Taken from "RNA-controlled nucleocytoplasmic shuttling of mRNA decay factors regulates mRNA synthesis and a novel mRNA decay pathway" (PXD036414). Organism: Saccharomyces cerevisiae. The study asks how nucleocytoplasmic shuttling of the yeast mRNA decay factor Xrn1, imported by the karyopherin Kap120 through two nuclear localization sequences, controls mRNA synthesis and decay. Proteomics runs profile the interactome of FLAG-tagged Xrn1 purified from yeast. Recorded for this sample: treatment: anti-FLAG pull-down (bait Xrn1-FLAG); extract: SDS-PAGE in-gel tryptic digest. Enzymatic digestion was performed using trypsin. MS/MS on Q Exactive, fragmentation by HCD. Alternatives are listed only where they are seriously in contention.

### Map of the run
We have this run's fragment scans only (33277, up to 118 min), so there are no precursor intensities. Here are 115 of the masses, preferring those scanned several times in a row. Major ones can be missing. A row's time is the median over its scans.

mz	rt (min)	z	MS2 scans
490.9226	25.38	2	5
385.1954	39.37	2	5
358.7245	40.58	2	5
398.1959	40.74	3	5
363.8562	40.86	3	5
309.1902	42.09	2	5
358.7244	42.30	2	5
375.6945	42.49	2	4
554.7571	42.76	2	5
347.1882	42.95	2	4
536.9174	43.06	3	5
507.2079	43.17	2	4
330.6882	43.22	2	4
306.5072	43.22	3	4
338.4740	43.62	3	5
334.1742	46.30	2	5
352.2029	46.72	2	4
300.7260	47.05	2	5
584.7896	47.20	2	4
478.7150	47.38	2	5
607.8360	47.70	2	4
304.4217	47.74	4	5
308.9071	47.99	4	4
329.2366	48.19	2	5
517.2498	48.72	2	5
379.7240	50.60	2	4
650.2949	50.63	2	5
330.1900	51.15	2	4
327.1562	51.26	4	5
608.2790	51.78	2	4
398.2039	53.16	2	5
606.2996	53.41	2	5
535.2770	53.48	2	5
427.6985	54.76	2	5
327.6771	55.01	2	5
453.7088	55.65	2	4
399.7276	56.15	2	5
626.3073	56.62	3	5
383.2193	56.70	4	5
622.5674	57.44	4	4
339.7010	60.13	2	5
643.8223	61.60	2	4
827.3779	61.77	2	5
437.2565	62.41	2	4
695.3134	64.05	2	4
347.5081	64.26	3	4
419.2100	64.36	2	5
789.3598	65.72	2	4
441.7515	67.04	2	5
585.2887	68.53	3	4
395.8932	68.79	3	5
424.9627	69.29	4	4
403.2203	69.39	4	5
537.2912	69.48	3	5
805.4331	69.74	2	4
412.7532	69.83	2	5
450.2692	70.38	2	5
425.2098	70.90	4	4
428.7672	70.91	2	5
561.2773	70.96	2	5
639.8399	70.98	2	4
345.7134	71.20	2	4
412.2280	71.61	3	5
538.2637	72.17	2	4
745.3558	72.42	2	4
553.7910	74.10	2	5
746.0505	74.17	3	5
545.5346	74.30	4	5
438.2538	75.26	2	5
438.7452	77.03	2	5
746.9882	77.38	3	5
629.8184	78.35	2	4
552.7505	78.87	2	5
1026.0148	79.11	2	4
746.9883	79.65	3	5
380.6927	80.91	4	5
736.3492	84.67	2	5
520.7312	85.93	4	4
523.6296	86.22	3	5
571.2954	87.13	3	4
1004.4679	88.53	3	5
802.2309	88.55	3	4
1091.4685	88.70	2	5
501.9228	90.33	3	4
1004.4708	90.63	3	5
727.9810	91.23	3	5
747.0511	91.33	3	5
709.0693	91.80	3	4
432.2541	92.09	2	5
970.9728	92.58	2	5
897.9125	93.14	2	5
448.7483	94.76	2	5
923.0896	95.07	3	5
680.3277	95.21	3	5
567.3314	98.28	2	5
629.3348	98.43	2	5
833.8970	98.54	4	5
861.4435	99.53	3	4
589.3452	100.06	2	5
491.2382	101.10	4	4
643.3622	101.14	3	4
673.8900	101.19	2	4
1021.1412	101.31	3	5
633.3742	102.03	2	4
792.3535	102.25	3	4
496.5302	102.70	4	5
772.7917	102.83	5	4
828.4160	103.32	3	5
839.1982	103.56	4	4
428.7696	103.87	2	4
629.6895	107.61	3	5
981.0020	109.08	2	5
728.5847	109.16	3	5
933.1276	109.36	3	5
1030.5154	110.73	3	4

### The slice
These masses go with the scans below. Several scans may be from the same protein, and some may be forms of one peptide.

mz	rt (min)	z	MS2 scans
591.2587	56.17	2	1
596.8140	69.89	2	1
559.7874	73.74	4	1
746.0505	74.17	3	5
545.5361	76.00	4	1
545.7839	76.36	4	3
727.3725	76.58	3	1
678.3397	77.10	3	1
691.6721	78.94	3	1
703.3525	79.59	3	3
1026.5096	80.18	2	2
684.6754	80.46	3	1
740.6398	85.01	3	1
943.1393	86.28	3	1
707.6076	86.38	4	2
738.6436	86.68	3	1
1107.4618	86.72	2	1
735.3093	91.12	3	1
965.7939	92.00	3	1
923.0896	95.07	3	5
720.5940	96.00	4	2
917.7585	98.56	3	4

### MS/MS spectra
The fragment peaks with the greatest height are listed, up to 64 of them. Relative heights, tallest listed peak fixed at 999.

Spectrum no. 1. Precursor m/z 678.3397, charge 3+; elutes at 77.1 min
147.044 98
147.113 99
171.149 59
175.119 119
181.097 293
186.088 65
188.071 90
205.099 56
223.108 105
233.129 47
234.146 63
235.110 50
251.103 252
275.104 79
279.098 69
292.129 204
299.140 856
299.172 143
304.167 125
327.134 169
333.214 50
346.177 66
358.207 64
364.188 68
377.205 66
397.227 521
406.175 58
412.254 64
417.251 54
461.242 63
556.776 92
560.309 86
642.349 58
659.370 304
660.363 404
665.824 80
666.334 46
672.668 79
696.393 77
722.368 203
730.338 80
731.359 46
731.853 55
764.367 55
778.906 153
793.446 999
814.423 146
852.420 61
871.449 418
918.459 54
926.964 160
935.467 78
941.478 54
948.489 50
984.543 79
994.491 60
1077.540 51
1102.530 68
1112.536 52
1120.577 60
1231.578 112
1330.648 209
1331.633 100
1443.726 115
Ranked matches: {"YQNAIIVED[-18.0106]KEELETEK": 0.50, "YQNAIIVEDKEELE[-18.0106]TEK": 0.10, "YQNAIIVEDKE[-18.0106]ELETEK": 0.10, "YQNAIIVEDKEE[-18.0106]LETEK": 0.10, "none of these": 0.20}
Protein: 5'-3' exoribonuclease 1 (XRN1, P22147)
Identified fragments (top candidate): 147.113 y1, 377.205 y3, 1102.530 y9, 1231.578 y10, 1330.648 y11, 665.824 y11++, 1443.726 y12, 722.368 y12++, 778.906 y13++, 814.423 y14++, 871.449 y15++, 935.467 y16++, 292.129 b2, 406.175 b3, 731.359 y6-NH3, 926.964 y16-NH3++, 275.104 b2-NH3, 672.668 precursor-NH3+++, 299.172 int NAI, 412.254 int NAII

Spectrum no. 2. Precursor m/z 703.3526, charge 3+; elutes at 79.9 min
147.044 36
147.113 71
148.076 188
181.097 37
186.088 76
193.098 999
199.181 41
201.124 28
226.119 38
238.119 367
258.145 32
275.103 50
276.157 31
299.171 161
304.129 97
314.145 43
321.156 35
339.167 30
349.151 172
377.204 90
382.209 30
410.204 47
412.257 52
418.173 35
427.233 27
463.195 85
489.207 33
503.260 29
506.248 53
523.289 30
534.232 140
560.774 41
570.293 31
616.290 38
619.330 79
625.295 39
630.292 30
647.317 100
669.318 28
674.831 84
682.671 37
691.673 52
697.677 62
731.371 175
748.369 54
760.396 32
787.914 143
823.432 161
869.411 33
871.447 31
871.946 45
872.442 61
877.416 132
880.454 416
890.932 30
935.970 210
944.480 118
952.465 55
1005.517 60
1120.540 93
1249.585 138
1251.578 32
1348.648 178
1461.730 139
Ranked matches: {"[+57.0215]-YQNAIIVEDKEELETEK": 0.70, "none of these": 0.30}
Protein: 5'-3' exoribonuclease 1 (XRN1, P22147), if the peptide is right
Identified fragments: 147.113 y1, 276.157 y2, 377.204 y3, 506.248 y4, 619.330 y5, 748.369 y6, 877.416 y7, 1005.517 y8, 503.260 y8++, 1120.540 y9, 560.774 y9++, 1249.585 y10, 625.295 y10++, 1348.648 y11, 674.831 y11++, 1461.730 y12, 731.371 y12++, 787.914 y13++, 823.432 y14++, 880.454 y15++, 944.480 y16++, 349.151 b2, 463.195 b3, 534.232 b4, 647.317 b5, 760.396 b6, 258.145 y2-H2O, 616.290 y10-H2O++, 871.447 y15-H2O++, 871.946 y15-NH3++, 935.970 y16-NH3++, 630.292 b5-NH3, 193.098 a1, 321.156 a2, 697.677 precursor-NH3+++, 186.088 int NA, 299.171 int NAI, 314.145 int QNA, 412.257 int NAII, 427.233 int QNAI, 872.442 y15-NH3++ iso1

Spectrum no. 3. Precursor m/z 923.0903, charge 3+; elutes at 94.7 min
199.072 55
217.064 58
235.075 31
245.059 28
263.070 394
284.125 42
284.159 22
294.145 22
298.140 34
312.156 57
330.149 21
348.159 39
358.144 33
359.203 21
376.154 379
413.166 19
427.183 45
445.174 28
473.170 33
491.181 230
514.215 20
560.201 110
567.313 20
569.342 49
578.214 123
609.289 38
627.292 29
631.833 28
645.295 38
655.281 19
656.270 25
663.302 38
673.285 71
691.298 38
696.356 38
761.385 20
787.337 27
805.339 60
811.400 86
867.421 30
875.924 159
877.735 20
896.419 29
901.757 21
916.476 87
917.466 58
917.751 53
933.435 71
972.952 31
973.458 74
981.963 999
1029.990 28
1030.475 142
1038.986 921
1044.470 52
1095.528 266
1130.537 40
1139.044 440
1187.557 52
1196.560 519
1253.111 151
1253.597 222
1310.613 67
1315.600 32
Ranked matches: {"M[+15.9949]DLDSINPDETEEEFQNRVNSIR": 0.99}
Protein: 5'-3' exoribonuclease 1 (XRN1, P22147)
Identified fragments: 567.313 y9++, 631.833 y10++, 696.356 y11++, 811.400 y13++, 875.924 y14++, 933.435 y15++, 981.963 y16++, 1038.986 y17++, 1095.528 y18++, 1139.044 y19++, 1196.560 y20++, 1310.613 y22++, 263.070 b2, 376.154 b3, 491.181 b4, 578.214 b5, 691.298 b6, 805.339 b7, 972.952 y16-H2O++, 973.458 y16-NH3++, 1030.475 y17-NH3++, 1130.537 y19-NH3++, 1187.557 y20-H2O++, 199.072 b2-CH4SO, 245.059 b2-H2O, 312.156 b3-CH4SO, 358.144 b3-H2O, 427.183 b4-CH4SO, 473.170 b4-H2O, 514.215 b5-CH4SO, 560.201 b5-H2O, 673.285 b6-H2O, 787.337 b7-H2O, 235.075 a2, 348.159 a3, 663.302 a6, 901.757 precursor-CH4SO+++

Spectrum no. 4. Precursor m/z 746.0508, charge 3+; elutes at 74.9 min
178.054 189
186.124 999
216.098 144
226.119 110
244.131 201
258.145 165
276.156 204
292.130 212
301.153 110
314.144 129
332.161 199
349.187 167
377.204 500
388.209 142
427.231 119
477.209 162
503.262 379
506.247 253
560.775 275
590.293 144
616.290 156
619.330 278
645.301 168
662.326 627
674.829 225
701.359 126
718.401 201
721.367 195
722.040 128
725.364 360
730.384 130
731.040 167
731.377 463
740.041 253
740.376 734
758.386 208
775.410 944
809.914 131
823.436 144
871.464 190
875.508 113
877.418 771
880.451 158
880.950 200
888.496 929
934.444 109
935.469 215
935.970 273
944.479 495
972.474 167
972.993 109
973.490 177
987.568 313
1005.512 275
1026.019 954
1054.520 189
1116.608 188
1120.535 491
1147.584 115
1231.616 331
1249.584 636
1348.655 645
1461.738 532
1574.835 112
Ranked matches: {"K[+57.0215]YQNAIIVEDKEELETEK": 0.85, "none of these": 0.15}
Protein: 5'-3' exoribonuclease 1 (XRN1, P22147)
Identified fragments: 276.156 y2, 377.204 y3, 506.247 y4, 619.330 y5, 877.418 y7, 1005.512 y8, 503.262 y8++, 1120.535 y9, 560.775 y9++, 1249.584 y10, 1348.655 y11, 674.829 y11++, 1461.738 y12, 731.377 y12++, 1574.835 y13, 823.436 y14++, 880.451 y15++, 944.479 y16++, 1026.019 y17++, 349.187 b2, 662.326 b5, 775.410 b6, 388.209 b6++, 888.496 b7, 987.568 b8, 1116.608 b9, 1231.616 b10, 258.145 y2-H2O, 616.290 y10-H2O++, 935.469 y16-H2O++, 935.970 y16-NH3++, 332.161 b2-NH3, 645.301 b5-NH3, 758.386 b6-NH3, 871.464 b7-NH3, 972.474 b16-NH3++, 740.041 precursor-H2O+++, 740.376 precursor-NH3+++, 244.131 int DK, 292.130 int YQ, 314.144 int QNA, 427.231 int QNAI, 477.209 int YQNA, 880.950 y15++ iso1

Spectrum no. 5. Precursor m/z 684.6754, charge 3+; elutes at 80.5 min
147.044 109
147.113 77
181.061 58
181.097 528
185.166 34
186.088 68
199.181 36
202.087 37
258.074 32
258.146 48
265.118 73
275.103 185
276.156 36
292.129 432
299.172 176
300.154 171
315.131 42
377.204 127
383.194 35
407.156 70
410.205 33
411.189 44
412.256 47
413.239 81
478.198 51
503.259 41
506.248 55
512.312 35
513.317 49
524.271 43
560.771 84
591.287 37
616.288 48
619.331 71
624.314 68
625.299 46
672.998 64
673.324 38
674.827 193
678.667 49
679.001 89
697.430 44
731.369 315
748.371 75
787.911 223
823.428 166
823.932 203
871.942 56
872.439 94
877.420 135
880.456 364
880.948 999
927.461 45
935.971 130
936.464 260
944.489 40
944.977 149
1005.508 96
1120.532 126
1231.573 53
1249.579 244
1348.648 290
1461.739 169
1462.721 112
Relative to scan 4, the neutral mass is about 184.13 Da lighter. Recurring here: scan 4's y9, y9++, y10, y11, y11++, y12, y12++ and y14++. Shifted by that mass: scan 4's b5 to 478.198 (b4 here), b6 to 591.287 (b5 here).
Ranked matches: {"YQN[+0.9840]AIIVEDKEELETEK": 0.99}
Protein: 5'-3' exoribonuclease 1 (XRN1, P22147)
Identified fragments: 147.113 y1, 276.156 y2, 377.204 y3, 506.248 y4, 619.331 y5, 748.371 y6, 877.420 y7, 1005.508 y8, 503.259 y8++, 1120.532 y9, 560.771 y9++, 1249.579 y10, 625.299 y10++, 1348.648 y11, 674.827 y11++, 1461.739 y12, 731.369 y12++, 787.911 y13++, 823.428 y14++, 880.948 y15++, 944.977 y16++, 292.129 b2, 407.156 b3, 478.198 b4, 591.287 b5, 258.146 y2-H2O, 1231.573 y10-H2O, 616.288 y10-H2O++, 871.942 y15-H2O++, 872.439 y15-NH3++, 935.971 y16-H2O++, 936.464 y16-NH3++, 275.103 b2-NH3, 678.667 precursor-H2O+++, 679.001 precursor-NH3+++, 300.154 int N[+0.9840]AI, 315.131 int QN[+0.9840]A, 413.239 int N[+0.9840]AII, 823.932 y14++ iso1

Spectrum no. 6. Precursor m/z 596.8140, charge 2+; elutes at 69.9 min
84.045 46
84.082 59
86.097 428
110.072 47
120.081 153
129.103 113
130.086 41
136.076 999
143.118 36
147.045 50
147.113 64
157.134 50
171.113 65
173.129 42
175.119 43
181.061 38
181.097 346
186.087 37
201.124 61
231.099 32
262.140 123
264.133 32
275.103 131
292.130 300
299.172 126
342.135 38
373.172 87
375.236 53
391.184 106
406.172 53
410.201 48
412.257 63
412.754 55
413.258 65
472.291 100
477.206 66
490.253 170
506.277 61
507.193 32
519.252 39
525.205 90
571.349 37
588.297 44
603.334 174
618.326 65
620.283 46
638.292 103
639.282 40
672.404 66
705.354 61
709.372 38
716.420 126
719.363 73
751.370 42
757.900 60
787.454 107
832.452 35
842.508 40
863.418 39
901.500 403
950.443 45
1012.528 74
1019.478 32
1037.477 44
Ranked matches: {"YQNAIIVEDK": 0.99}
Protein: 5'-3' exoribonuclease 1 (XRN1, P22147)
Identified fragments: 147.113 y1, 262.140 y2, 391.184 y3, 490.253 y4, 603.334 y5, 716.420 y6, 787.454 y7, 901.500 y8, 292.130 b2, 406.172 b3, 477.206 b4, 129.103 y1-H2O, 130.086 y1-NH3, 373.172 y3-H2O, 1012.528 y9-NH3, 506.277 y9-H2O++, 275.103 b2-NH3, 264.133 a2, 588.297 precursor-NH3++, 186.087 int NA, 299.172 int NAI, 412.257 int NAII, 84.045 imm E-H2O, 84.082 imm K-NH3, 86.097 imm L/I, 136.076 imm Y

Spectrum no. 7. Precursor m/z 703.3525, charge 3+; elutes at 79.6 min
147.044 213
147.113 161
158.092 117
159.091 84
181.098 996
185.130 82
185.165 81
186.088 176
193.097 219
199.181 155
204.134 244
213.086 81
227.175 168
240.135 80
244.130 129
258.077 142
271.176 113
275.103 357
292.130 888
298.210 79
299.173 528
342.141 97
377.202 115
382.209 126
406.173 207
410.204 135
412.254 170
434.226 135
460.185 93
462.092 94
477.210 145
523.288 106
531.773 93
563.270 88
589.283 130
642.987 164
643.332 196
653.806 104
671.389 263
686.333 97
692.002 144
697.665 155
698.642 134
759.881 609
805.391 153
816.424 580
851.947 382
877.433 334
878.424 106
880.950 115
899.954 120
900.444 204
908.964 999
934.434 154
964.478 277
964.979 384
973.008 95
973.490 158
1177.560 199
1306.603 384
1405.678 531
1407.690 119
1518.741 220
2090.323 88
Ranked matches: {"YQNAIIVEDKEELETE[+57.0215]K": 0.35, "YQNAIIVEDKEELETEK[+57.0215]": 0.25, "YQNAIIVEDKEELE[+57.0215]TEK": 0.10, "none of these": 0.30}
Protein: 5'-3' exoribonuclease 1 (XRN1, P22147), if the peptide is right
Identified fragments (top candidate): 147.113 y1, 434.226 y3, 563.270 y4, 805.391 y6, 934.434 y7, 531.773 y8++, 1177.560 y9, 589.283 y9++, 1306.603 y10, 653.806 y10++, 1405.678 y11, 759.881 y12++, 816.424 y13++, 851.947 y14++, 908.964 y15++, 292.130 b2, 406.173 b3, 477.210 b4, 899.954 y15-H2O++, 900.444 y15-NH3++, 964.478 y16-NH3++, 275.103 b2-NH3, 460.185 b4-NH3, 643.332 b11-H2O++, 158.092 int NA-CO, 185.130 int AI, 186.088 int NA, 199.181 int II-CO, 227.175 int II, 244.130 int DK, 299.173 int NAI, 412.254 int NAII, 964.979 y16-NH3++ iso1

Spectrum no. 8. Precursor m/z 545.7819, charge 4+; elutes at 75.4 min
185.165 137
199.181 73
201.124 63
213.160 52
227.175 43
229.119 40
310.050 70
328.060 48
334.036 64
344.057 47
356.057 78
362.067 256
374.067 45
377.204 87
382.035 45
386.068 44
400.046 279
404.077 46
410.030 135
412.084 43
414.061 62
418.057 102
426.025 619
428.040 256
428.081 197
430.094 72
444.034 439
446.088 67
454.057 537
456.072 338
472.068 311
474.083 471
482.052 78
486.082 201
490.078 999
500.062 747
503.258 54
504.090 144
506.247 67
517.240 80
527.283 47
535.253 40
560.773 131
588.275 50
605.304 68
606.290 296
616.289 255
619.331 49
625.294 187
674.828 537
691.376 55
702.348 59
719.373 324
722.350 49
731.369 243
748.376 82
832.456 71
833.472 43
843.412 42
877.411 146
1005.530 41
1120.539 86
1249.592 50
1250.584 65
Against scan 4, the neutral mass is about 56.03 Da lighter. Recurring here: scan 4's y5, y7, y8++, y9, y9++, y10, y11++ and y12++. Moved by the same mass: scan 4's b5 to 606.290, b6 to 719.373, b7 to 832.456.
Ranked matches: {"KYQN[+0.9840]AIIVEDKEELETEK": 0.80, "KYQ[+0.9840]NAIIVEDKEELETEK": 0.15}
Protein: 5'-3' exoribonuclease 1 (XRN1, P22147)
Identified fragments (top candidate): 377.204 y3, 506.247 y4, 619.331 y5, 748.376 y6, 877.411 y7, 503.258 y8++, 1120.539 y9, 560.773 y9++, 1249.592 y10, 625.294 y10++, 674.828 y11++, 731.369 y12++, 535.253 b4, 606.290 b5, 719.373 b6, 832.456 b7, 616.289 y10-H2O++, 517.240 b4-H2O, 588.275 b5-H2O, 702.348 b6-NH3, 691.376 a6

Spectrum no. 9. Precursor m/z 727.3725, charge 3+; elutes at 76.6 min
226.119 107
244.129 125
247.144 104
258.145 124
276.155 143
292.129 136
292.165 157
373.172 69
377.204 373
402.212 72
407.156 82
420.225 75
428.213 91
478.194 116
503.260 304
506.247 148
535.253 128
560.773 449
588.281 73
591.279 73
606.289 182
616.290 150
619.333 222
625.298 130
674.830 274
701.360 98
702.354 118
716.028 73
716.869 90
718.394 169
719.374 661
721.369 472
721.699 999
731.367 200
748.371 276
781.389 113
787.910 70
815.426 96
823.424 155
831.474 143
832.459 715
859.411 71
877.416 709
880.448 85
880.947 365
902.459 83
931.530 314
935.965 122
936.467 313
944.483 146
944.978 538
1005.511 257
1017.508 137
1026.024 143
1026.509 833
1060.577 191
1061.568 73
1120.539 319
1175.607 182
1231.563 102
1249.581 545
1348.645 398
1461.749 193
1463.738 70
Relative to scan 4, the neutral mass is about 56.03 Da lighter. The peaks in common include scan 4's y9, y9++, y10, y11, y11++, y12, y12++ and y14++. Shifted by that mass: that scan's b5 to 606.289, b6 to 719.374, b7 to 832.459, b8 to 931.530, b9 to 1060.577.
Ranked matches: {"KYQN[+0.9840]AIIVEDKEELETEK": 0.99}
Protein: 5'-3' exoribonuclease 1 (XRN1, P22147)
Identified fragments: 276.155 y2, 377.204 y3, 506.247 y4, 619.333 y5, 748.371 y6, 877.416 y7, 1005.511 y8, 503.260 y8++, 1120.539 y9, 560.773 y9++, 1249.581 y10, 625.298 y10++, 1348.645 y11, 674.830 y11++, 1461.749 y12, 731.367 y12++, 787.910 y13++, 823.424 y14++, 880.947 y15++, 944.978 y16++, 1026.509 y17++, 292.165 b2, 420.225 b3, 535.253 b4, 606.289 b5, 719.374 b6, 832.459 b7, 931.530 b8, 1060.577 b9, 1175.607 b10, 716.869 b12++, 781.389 b13++, 902.459 b15++, 1017.508 b17++, 258.145 y2-H2O, 859.411 y7-H2O, 1231.563 y10-H2O, 616.290 y10-H2O++, 935.965 y16-H2O++, 936.467 y16-NH3++, 402.212 b3-H2O, 588.281 b5-H2O, 701.360 b6-H2O, 702.354 b6-NH3, 815.426 b7-NH3, 944.483 b16-NH3++, 721.369 precursor-H2O+++, 721.699 precursor-NH3+++, 244.129 int DK, 292.129 int YQ, 373.172 int EDK, 407.156 int YQN[+0.9840], 428.213 int QN[+0.9840]AI, 478.194 int YQN[+0.9840]A

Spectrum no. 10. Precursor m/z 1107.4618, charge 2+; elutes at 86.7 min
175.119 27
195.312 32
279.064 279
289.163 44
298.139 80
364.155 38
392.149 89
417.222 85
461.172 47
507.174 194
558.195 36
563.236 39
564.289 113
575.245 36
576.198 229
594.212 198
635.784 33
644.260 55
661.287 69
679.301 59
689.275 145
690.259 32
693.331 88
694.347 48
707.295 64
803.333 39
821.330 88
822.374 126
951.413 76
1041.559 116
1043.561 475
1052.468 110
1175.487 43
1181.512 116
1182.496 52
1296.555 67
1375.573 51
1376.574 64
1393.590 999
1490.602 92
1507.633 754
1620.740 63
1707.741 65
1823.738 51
Ranked matches: {"M[+31.9898]DLDSINPDETEEEFQNR": 0.90}
Protein: 5'-3' exoribonuclease 1 (XRN1, P22147)
Identified fragments: 175.119 y1, 289.163 y2, 417.222 y3, 564.289 y4, 693.331 y5, 822.374 y6, 951.413 y7, 1052.468 y8, 1181.512 y9, 1296.555 y10, 1393.590 y11, 1507.633 y12, 1620.740 y13, 1707.741 y14, 279.064 b2, 392.149 b3, 507.174 b4, 594.212 b5, 707.295 b6, 821.330 b7, 1375.573 y11-H2O, 1376.574 y11-NH3, 1490.602 y12-NH3, 576.198 b5-H2O, 689.275 b6-H2O, 803.333 b7-H2O, 364.155 a3, 679.301 a6

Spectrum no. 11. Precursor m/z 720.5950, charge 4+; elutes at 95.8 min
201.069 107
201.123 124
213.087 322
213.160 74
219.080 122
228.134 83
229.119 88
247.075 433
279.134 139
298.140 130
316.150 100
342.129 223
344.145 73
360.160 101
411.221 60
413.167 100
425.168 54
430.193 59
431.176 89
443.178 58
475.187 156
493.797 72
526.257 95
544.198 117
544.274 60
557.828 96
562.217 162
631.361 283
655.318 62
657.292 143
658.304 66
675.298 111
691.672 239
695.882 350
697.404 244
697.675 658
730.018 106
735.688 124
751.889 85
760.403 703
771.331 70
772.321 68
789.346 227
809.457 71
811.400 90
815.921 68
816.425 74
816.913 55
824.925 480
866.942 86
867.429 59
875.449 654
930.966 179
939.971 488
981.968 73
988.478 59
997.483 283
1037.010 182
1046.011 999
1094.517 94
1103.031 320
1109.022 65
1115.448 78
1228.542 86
Ranked matches: {"MDLDSINPDETEEEFQNRVNSIRK": 0.99}
Protein: 5'-3' exoribonuclease 1 (XRN1, P22147)
Identified fragments: 493.797 y8++, 557.828 y9++, 631.361 y10++, 695.882 y11++, 760.403 y12++, 824.925 y13++, 875.449 y14++, 939.971 y15++, 997.483 y16++, 1046.011 y17++, 697.675 y17+++, 1103.031 y18++, 735.688 y18+++, 247.075 b2, 360.160 b3, 475.187 b4, 562.217 b5, 675.298 b6, 789.346 b7, 751.889 y12-NH3++, 815.921 y13-H2O++, 866.942 y14-NH3++, 930.966 y15-H2O++, 988.478 y16-H2O++, 1037.010 y17-H2O++, 1094.517 y18-NH3++, 657.292 b6-H2O, 771.331 b7-H2O, 772.321 b7-NH3, 219.080 a2, 201.123 int SI, 213.087 int PD, 228.134 int IN, 229.119 int DL, 298.140 int LDS-H2O, 316.150 int LDS, 342.129 int PDE, 344.145 int DLD, 430.193 int DSIN, 431.176 int DLDS, 443.178 int PDET, 816.425 y13-H2O++ iso1

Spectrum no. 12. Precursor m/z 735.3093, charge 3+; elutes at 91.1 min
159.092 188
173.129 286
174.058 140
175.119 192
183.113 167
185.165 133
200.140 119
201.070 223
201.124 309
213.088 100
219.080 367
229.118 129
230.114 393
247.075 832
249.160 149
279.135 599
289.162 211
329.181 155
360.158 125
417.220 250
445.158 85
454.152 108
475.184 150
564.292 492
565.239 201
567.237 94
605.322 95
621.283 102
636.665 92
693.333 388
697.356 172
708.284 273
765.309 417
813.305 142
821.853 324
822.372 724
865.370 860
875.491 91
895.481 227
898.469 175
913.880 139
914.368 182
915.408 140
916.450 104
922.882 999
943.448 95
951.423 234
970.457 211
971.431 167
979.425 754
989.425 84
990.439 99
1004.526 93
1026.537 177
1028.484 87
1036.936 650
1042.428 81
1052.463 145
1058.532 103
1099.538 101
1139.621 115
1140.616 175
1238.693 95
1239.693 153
Compared with scan 10, this peptide measures about 10.00 Da lighter. The peaks in common include scan 10's y1, y2, y3, y4, y5, y6, y7 and y8.
Ranked matches: {"MDLDSINPDETEEEFQNR + a sodium ion in place of a proton (+21.982 Da) (site open)": 0.90}
Protein: 5'-3' exoribonuclease 1 (XRN1, P22147)
Identified fragments: 175.119 y1, 289.162 y2, 417.220 y3, 564.292 y4, 693.333 y5, 822.372 y6, 951.423 y7, 1052.463 y8, 708.284 y11++, 765.309 y12++, 821.853 y13++, 865.370 y14++, 922.882 y15++, 979.425 y16++, 1036.936 y17++, 247.075 b2, 360.158 b3, 475.184 b4, 913.880 y15-H2O++, 914.368 y15-NH3++, 219.080 a2, 173.129 int SI-CO, 183.113 int SI-H2O, 201.124 int SI, 213.088 int PD, 229.118 int DL

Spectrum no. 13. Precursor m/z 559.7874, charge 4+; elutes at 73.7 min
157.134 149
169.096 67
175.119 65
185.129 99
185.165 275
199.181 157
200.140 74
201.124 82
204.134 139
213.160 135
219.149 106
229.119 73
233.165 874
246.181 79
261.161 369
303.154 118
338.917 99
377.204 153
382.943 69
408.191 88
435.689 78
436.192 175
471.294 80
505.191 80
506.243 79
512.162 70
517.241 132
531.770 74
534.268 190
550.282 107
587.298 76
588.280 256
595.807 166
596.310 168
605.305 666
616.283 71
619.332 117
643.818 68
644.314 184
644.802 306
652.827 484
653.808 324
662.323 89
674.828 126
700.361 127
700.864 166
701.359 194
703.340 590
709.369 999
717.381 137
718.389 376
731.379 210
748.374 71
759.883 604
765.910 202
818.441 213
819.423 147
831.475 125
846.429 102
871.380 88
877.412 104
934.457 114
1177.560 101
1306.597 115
The same neutral mass as scan 4, at another charge. A modification may sit on another residue here, which would move the fragments between the two sites. Shared peaks include scan 4's y3, y4, y5 and y7.
Ranked matches: {"KYQNAIIVEDK[+57.0215]EELETEK": 0.80, "none of these": 0.20}
Protein: 5'-3' exoribonuclease 1 (XRN1, P22147), if the peptide is right
Identified fragments: 377.204 y3, 506.243 y4, 619.332 y5, 748.374 y6, 877.412 y7, 531.770 y8++, 1177.560 y9, 1306.597 y10, 653.808 y10++, 703.340 y11++, 759.883 y12++, 534.268 b4, 605.305 b5, 303.154 b5++, 718.389 b6, 831.475 b7, 644.802 y10-H2O++, 517.241 b4-NH3, 587.298 b5-H2O, 588.280 b5-NH3, 701.359 b6-NH3

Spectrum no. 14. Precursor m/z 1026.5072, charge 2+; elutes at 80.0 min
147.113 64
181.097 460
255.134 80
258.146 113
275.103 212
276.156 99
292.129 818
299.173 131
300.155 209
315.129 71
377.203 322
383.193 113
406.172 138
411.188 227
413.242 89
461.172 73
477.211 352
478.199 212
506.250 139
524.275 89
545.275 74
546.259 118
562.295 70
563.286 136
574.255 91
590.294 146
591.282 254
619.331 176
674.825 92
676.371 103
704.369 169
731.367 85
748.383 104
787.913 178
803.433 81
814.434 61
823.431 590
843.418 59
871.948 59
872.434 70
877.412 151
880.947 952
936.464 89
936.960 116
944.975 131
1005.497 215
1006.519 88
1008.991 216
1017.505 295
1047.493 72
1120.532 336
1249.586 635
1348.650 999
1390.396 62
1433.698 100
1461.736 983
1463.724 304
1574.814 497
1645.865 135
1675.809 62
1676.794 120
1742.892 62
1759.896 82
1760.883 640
The same neutral mass as scan 5, in a different charge state and at about the same time. The peaks in common include scan 5's y11, y11++, y12, y12++, y13++, y14++, y15++ and y16++.
Ranked matches: {"YQN[+0.9840]AIIVEDKEELETEK": 0.85, "none of these": 0.15}
Protein: 5'-3' exoribonuclease 1 (XRN1, P22147)
Identified fragments: 147.113 y1, 276.156 y2, 377.203 y3, 506.250 y4, 619.331 y5, 748.383 y6, 877.412 y7, 1005.497 y8, 1120.532 y9, 1249.586 y10, 1348.650 y11, 674.825 y11++, 1461.736 y12, 731.367 y12++, 1574.814 y13, 787.913 y13++, 1645.865 y14, 823.431 y14++, 1760.883 y15, 880.947 y15++, 944.975 y16++, 292.129 b2, 478.199 b4, 591.282 b5, 704.369 b6, 803.433 b7, 1047.493 b9, 1433.698 b12, 1675.809 b14, 258.146 y2-H2O, 814.434 y14-H2O++, 1742.892 y15-H2O, 871.948 y15-H2O++, 872.434 y15-NH3++, 936.464 y16-NH3++, 275.103 b2-NH3, 461.172 b4-NH3, 574.255 b5-NH3, 563.286 a5, 676.371 a6, 1017.505 precursor-H2O++, 300.155 int N[+0.9840]AI, 315.129 int QN[+0.9840]A, 413.242 int N[+0.9840]AII, 936.960 y16-NH3++ iso1

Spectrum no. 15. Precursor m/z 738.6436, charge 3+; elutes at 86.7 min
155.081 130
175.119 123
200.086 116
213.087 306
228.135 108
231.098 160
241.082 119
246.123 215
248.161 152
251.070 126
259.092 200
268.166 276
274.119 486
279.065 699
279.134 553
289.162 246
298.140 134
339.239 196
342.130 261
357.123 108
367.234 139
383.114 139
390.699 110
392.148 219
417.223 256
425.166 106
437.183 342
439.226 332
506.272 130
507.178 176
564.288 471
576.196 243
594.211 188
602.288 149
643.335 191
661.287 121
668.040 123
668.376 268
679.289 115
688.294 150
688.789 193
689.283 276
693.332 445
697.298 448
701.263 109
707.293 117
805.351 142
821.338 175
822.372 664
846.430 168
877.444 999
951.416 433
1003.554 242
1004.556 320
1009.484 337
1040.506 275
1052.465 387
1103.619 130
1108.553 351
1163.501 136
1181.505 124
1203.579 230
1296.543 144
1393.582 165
The same neutral mass as scan 10, at another charge and at about the same time. The peaks in common include scan 10's y4, y5, y6, y7, y8, y9, y10 and y11.
Ranked matches: {"M[+31.9898]DLDSINPDETEEEFQNR": 0.90}
Protein: 5'-3' exoribonuclease 1 (XRN1, P22147)
Identified fragments: 175.119 y1, 289.162 y2, 417.223 y3, 564.288 y4, 693.332 y5, 822.372 y6, 951.416 y7, 1052.465 y8, 1181.505 y9, 1296.543 y10, 1393.582 y11, 697.298 y11++, 279.065 b2, 392.148 b3, 507.178 b4, 594.211 b5, 707.293 b6, 821.338 b7, 805.351 y6-NH3, 1163.501 y9-H2O, 688.294 y11-H2O++, 688.789 y11-NH3++, 576.196 b5-H2O, 689.283 b6-H2O, 251.070 a2, 213.087 int PD, 228.135 int IN, 231.098 int ET, 241.082 int EE-H2O, 259.092 int EE, 342.130 int PDE, 701.263 int PDETEE

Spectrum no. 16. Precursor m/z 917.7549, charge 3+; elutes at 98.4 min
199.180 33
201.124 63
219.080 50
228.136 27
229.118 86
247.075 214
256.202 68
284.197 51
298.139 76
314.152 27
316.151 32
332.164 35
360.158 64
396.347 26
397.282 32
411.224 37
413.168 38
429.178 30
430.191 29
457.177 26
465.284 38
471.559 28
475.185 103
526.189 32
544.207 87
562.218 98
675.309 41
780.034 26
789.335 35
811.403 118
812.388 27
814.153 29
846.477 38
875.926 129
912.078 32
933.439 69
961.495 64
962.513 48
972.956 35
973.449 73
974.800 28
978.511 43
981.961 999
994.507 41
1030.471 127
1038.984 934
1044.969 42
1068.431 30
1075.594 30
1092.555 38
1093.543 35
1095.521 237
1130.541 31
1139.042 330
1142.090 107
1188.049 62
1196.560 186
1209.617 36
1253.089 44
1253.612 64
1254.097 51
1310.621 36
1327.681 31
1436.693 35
Against scan 3, this peptide measures about 16.01 Da lighter. The peaks in common include scan 3's y14++, y15++, y16++, y17++, y18++, y19++, y20++ and y22++. Moved by the same mass: that scan's b4 to 475.185, b5 to 562.218, b7 to 789.335.
Ranked matches: {"MDLDSINPDETEEEFQNRVNSIR": 0.90}
Protein: 5'-3' exoribonuclease 1 (XRN1, P22147)
Identified fragments: 811.403 y13++, 875.926 y14++, 933.439 y15++, 981.961 y16++, 1038.984 y17++, 1095.521 y18++, 1139.042 y19++, 1196.560 y20++, 1253.089 y21++, 1310.621 y22++, 247.075 b2, 360.158 b3, 475.185 b4, 562.218 b5, 675.309 b6, 789.335 b7, 972.956 y16-H2O++, 973.449 y16-NH3++, 1030.471 y17-NH3++, 1130.541 y19-NH3++, 1188.049 y20-NH3++, 457.177 b4-H2O, 544.207 b5-H2O, 219.080 a2, 332.164 a3, 912.078 precursor-NH3+++, 201.124 int SI, 228.136 int IN, 229.118 int DL, 298.139 int LDS-H2O, 316.151 int LDS, 430.191 int DSIN

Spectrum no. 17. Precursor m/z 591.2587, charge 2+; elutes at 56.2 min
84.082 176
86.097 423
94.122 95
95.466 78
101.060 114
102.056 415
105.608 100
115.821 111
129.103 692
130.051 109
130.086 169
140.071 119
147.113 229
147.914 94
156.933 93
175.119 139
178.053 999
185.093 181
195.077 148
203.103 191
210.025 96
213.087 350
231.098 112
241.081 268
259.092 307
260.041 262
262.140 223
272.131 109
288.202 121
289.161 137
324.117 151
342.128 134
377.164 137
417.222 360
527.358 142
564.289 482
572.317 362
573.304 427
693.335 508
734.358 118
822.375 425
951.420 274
Compared with scan 12, this peptide measures about 1022.40 Da lighter. The peaks in common include that scan's y1, y2, y3, y4, y5, y6 and y7.
Ranked matches: {"ETEEEFQNR": 0.99}
Protein: 5'-3' exoribonuclease 1 (XRN1, P22147)
Identified fragments: 175.119 y1, 289.161 y2, 417.222 y3, 564.289 y4, 693.335 y5, 822.375 y6, 951.420 y7, 231.098 b2, 213.087 b2-H2O, 342.128 b3-H2O, 102.056 a1, 203.103 a2

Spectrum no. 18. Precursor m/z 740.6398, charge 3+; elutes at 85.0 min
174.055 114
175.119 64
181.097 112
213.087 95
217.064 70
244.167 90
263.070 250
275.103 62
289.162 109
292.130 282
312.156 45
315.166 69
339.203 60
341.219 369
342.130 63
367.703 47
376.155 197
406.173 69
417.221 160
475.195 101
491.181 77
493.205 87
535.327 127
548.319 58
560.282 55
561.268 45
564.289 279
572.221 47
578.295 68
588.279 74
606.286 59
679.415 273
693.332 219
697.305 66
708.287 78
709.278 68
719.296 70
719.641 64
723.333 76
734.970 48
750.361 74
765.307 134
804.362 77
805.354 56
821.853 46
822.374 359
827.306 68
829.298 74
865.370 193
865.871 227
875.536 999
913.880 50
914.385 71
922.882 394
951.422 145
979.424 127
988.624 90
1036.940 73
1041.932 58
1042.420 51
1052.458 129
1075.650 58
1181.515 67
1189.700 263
Against scan 12, this peptide measures about 15.99 Da heavier. Recurring here: scan 12's y8, y11++, y12++, y13++, y14++, y15++, y16++ and y17++. Shifted by that mass: that scan's b2 to 263.070, b3 to 376.155, b4 to 491.181.
Ranked matches: {"M[+15.9949]DLDSINPDETEEEFQNR plus a sodium ion in place of a proton (+21.982 Da), site not determined": 0.90}
Protein: 5'-3' exoribonuclease 1 (XRN1, P22147)
Identified fragments: 175.119 y1, 289.162 y2, 417.221 y3, 564.289 y4, 693.332 y5, 822.374 y6, 951.422 y7, 1052.458 y8, 1181.515 y9, 708.287 y11++, 765.307 y12++, 821.853 y13++, 865.370 y14++, 922.882 y15++, 979.424 y16++, 1036.940 y17++, 263.070 b2, 376.155 b3, 491.181 b4, 804.362 y6-H2O, 913.880 y15-H2O++, 312.156 b3-CH4SO, 734.970 precursor-NH3+++, 315.166 int SIN, 865.871 y14++ iso1, 914.385 y15-H2O++ iso1

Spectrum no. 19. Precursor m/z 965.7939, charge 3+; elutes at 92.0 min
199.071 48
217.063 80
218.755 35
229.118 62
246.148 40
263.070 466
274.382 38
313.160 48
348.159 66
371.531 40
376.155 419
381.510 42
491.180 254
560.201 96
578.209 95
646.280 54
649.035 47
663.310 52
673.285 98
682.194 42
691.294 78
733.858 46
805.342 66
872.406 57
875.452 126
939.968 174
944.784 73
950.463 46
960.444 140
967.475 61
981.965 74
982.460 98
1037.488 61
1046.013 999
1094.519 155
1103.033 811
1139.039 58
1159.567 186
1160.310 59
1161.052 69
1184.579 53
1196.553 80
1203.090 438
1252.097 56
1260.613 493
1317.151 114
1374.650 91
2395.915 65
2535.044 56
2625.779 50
Compared with scan 11, this peptide measures about 16.01 Da heavier. The peaks in common include scan 11's y14++, y15++, y17++ and y18++. Moved by the same mass: scan 11's b6 to 691.294, b7 to 805.342.
Ranked matches: {"M[+15.9949]DLDSINPDETEEEFQNRVNSIRK": 0.90}
Protein: 5'-3' exoribonuclease 1 (XRN1, P22147)
Identified fragments: 875.452 y14++, 939.968 y15++, 1046.013 y17++, 1103.033 y18++, 1159.567 y19++, 1203.090 y20++, 1260.613 y21++, 1317.151 y22++, 1374.650 y23++, 263.070 b2, 376.155 b3, 491.180 b4, 578.209 b5, 691.294 b6, 805.342 b7, 1037.488 y17-NH3++, 1094.519 y18-NH3++, 1252.097 y21-NH3++, 199.071 b2-CH4SO, 560.201 b5-H2O, 673.285 b6-H2O, 348.159 a3, 229.118 int DL

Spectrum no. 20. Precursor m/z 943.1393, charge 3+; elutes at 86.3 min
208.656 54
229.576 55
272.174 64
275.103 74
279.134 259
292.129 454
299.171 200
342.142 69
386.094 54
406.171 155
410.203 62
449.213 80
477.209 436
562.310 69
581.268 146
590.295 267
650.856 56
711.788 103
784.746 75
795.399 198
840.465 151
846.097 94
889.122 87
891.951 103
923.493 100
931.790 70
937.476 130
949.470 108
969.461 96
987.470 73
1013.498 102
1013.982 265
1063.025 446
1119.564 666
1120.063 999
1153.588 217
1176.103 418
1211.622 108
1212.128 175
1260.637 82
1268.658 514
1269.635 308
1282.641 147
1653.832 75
Compared with scan 6, this peptide measures about 1634.78 Da heavier. The peaks in common include scan 6's b2, b3 and b4.
Ranked matches: {"YQNAIIVEDKEELETEKTIYNER": 0.99}
Protein: 5'-3' exoribonuclease 1 (XRN1, P22147)
Identified fragments: 581.268 y4, 795.399 y6, 923.493 y7, 1153.588 y9, 1282.641 y10, 1013.498 y16++, 1063.025 y17++, 1119.564 y18++, 1176.103 y19++, 1211.622 y20++, 1268.658 y21++, 846.097 y21+++, 292.129 b2, 406.171 b3, 477.209 b4, 590.295 b5, 275.103 b2-NH3, 449.213 a4, 937.476 precursor-NH3+++, 299.171 int NAI, 1120.063 y18++ iso1, 1212.128 y20++ iso1

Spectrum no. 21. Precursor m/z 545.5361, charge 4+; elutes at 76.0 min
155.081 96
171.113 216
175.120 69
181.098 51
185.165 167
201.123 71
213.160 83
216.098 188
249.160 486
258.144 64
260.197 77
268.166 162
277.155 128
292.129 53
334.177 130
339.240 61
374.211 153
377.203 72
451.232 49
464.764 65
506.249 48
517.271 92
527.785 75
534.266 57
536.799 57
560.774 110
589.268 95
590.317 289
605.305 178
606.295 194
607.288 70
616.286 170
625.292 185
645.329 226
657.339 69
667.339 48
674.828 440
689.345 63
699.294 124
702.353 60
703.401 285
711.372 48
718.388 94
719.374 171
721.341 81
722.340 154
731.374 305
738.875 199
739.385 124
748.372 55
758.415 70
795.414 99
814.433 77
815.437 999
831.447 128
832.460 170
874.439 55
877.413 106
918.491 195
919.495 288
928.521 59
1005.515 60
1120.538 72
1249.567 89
Relative to scan 4, this peptide measures about 57.02 Da lighter. Shared peaks include that scan's y4, y7, y8, y9, y9++, y10, y11++ and y12++. Shifted by that mass: that scan's b5 to 605.305, b6 to 718.388.
Ranked matches: {"KYQNAIIVEDKEELETEK": 0.99}
Protein: 5'-3' exoribonuclease 1 (XRN1, P22147)
Identified fragments: 377.203 y3, 506.249 y4, 748.372 y6, 877.413 y7, 1005.515 y8, 1120.538 y9, 560.774 y9++, 1249.567 y10, 625.292 y10++, 674.828 y11++, 731.374 y12++, 534.266 b4, 605.305 b5, 718.388 b6, 258.144 y2-H2O, 616.286 y10-H2O++

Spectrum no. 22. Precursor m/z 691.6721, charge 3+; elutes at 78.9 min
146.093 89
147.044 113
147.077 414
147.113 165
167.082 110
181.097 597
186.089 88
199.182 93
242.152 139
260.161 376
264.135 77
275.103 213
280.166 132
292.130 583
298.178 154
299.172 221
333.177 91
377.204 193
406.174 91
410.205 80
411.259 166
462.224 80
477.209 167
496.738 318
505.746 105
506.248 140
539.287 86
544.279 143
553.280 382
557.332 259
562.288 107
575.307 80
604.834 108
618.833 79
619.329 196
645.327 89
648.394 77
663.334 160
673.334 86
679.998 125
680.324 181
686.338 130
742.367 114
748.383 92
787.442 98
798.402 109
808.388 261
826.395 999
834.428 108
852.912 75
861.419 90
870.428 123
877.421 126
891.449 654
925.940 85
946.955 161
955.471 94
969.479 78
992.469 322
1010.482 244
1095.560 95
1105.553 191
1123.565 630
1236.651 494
Compared with scan 5, the neutral mass is about 20.99 Da heavier. Shared peaks include that scan's b2, y1, y3, y4, y5, y6 and y7. Moved by the same mass, divided by the ion's charge: that scan's y15++ to 891.449, y16++ to 955.471.
Ranked matches: {"YQNAIIVEDKEELETEK and a sodium ion in place of a proton (+21.982 Da), position not fixed by the fragments": 0.90}
Protein: 5'-3' exoribonuclease 1 (XRN1, P22147)
Identified fragments: 147.113 y1, 377.204 y3, 506.248 y4, 619.329 y5, 748.383 y6, 877.421 y7, 742.367 y12++, 834.428 y14++, 891.449 y15++, 955.471 y16++, 292.130 b2, 406.174 b3, 477.209 b4, 946.955 y16-NH3++, 275.103 b2-NH3, 686.338 b6-NH3, 264.135 a2, 299.172 int NAI

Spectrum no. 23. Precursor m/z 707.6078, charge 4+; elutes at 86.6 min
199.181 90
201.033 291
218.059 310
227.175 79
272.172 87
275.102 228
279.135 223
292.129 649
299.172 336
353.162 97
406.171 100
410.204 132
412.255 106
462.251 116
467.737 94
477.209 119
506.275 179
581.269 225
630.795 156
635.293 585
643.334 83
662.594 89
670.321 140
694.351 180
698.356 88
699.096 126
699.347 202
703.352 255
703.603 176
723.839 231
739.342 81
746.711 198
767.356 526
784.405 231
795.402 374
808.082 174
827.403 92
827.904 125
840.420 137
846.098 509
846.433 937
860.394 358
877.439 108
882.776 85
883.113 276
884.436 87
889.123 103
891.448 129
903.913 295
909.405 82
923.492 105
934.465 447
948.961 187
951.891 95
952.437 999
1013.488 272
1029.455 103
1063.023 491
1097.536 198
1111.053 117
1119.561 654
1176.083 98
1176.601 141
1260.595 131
The same neutral mass as scan 20, in a different charge state and at about the same time. Shared peaks include that scan's b4, y4, y6, y7, y16++, y17++, y18++ and y21+++.
Ranked matches: {"YQNAIIVEDKEELETEKTIYNER": 0.99}
Protein: 5'-3' exoribonuclease 1 (XRN1, P22147)
Identified fragments: 581.269 y4, 694.351 y5, 795.402 y6, 923.492 y7, 462.251 y7++, 698.356 y11++, 827.403 y13++, 891.448 y14++, 948.961 y15++, 1013.488 y16++, 1063.023 y17++, 1119.561 y18++, 746.711 y18+++, 784.405 y19+++, 808.082 y20+++, 846.098 y21+++, 292.129 b2, 406.171 b3, 477.209 b4, 1111.053 y18-NH3++, 275.102 b2-NH3, 703.352 precursor-NH3++++, 299.172 int NAI, 412.255 int NAII, 703.603 precursor-NH3++++ iso1, 827.904 y13++ iso1, 846.433 y21+++ iso1

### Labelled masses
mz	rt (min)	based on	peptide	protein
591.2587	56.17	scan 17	ETEEEFQNR	XRN1
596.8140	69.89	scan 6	YQNAIIVEDK	XRN1
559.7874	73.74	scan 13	KYQNAIIVEDK[+57.0215]EELETEK (uncertain)	XRN1, if the peptide is right
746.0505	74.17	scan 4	K[+57.0215]YQNAIIVEDKEELETEK	XRN1
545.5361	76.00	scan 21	KYQNAIIVEDKEELETEK	XRN1
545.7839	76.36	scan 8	KYQN[+0.9840]AIIVEDKEELETEK (site uncertain)	XRN1
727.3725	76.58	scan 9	KYQN[+0.9840]AIIVEDKEELETEK	XRN1
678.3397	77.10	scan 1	YQNAIIVED[-18.0106]KEELETEK (site uncertain)	XRN1
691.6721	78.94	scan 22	YQNAIIVEDKEELETEK with a sodium ion in place of a proton (+21.982 Da); the site is not settled	XRN1
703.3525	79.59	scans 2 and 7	[+57.0215]-YQNAIIVEDKEELETEK (uncertain)	XRN1, if the peptide is right
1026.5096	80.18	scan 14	YQN[+0.9840]AIIVEDKEELETEK	XRN1
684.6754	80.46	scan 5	YQN[+0.9840]AIIVEDKEELETEK	XRN1
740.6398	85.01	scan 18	M[+15.9949]DLDSINPDETEEEFQNR and a sodium ion in place of a proton (+21.982 Da), position not fixed by the fragments	XRN1
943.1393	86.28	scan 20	YQNAIIVEDKEELETEKTIYNER	XRN1
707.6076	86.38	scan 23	YQNAIIVEDKEELETEKTIYNER	XRN1
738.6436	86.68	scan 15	M[+31.9898]DLDSINPDETEEEFQNR	XRN1
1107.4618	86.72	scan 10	M[+31.9898]DLDSINPDETEEEFQNR	XRN1
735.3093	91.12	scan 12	MDLDSINPDETEEEFQNR with a sodium ion in place of a proton (+21.982 Da) (unlocalised)	XRN1
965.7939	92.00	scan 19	M[+15.9949]DLDSINPDETEEEFQNRVNSIRK	XRN1
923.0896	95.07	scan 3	M[+15.9949]DLDSINPDETEEEFQNRVNSIR	XRN1
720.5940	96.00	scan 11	MDLDSINPDETEEEFQNRVNSIRK	XRN1
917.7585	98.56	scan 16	MDLDSINPDETEEEFQNRVNSIR	XRN1

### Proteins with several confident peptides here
- Scans 1, 3, 4, 5, 6, 8, 9, 10, 11, 12, 14, 15, 16, 17, 18, 19, 20, 21, 22 and 23: 8 peptides of 5'-3' exoribonuclease 1 (XRN1, P22147). These scans cover residues 457-480 and 484-507 of its 1528 residues. Scans 2, 7 and 13 may belong here too.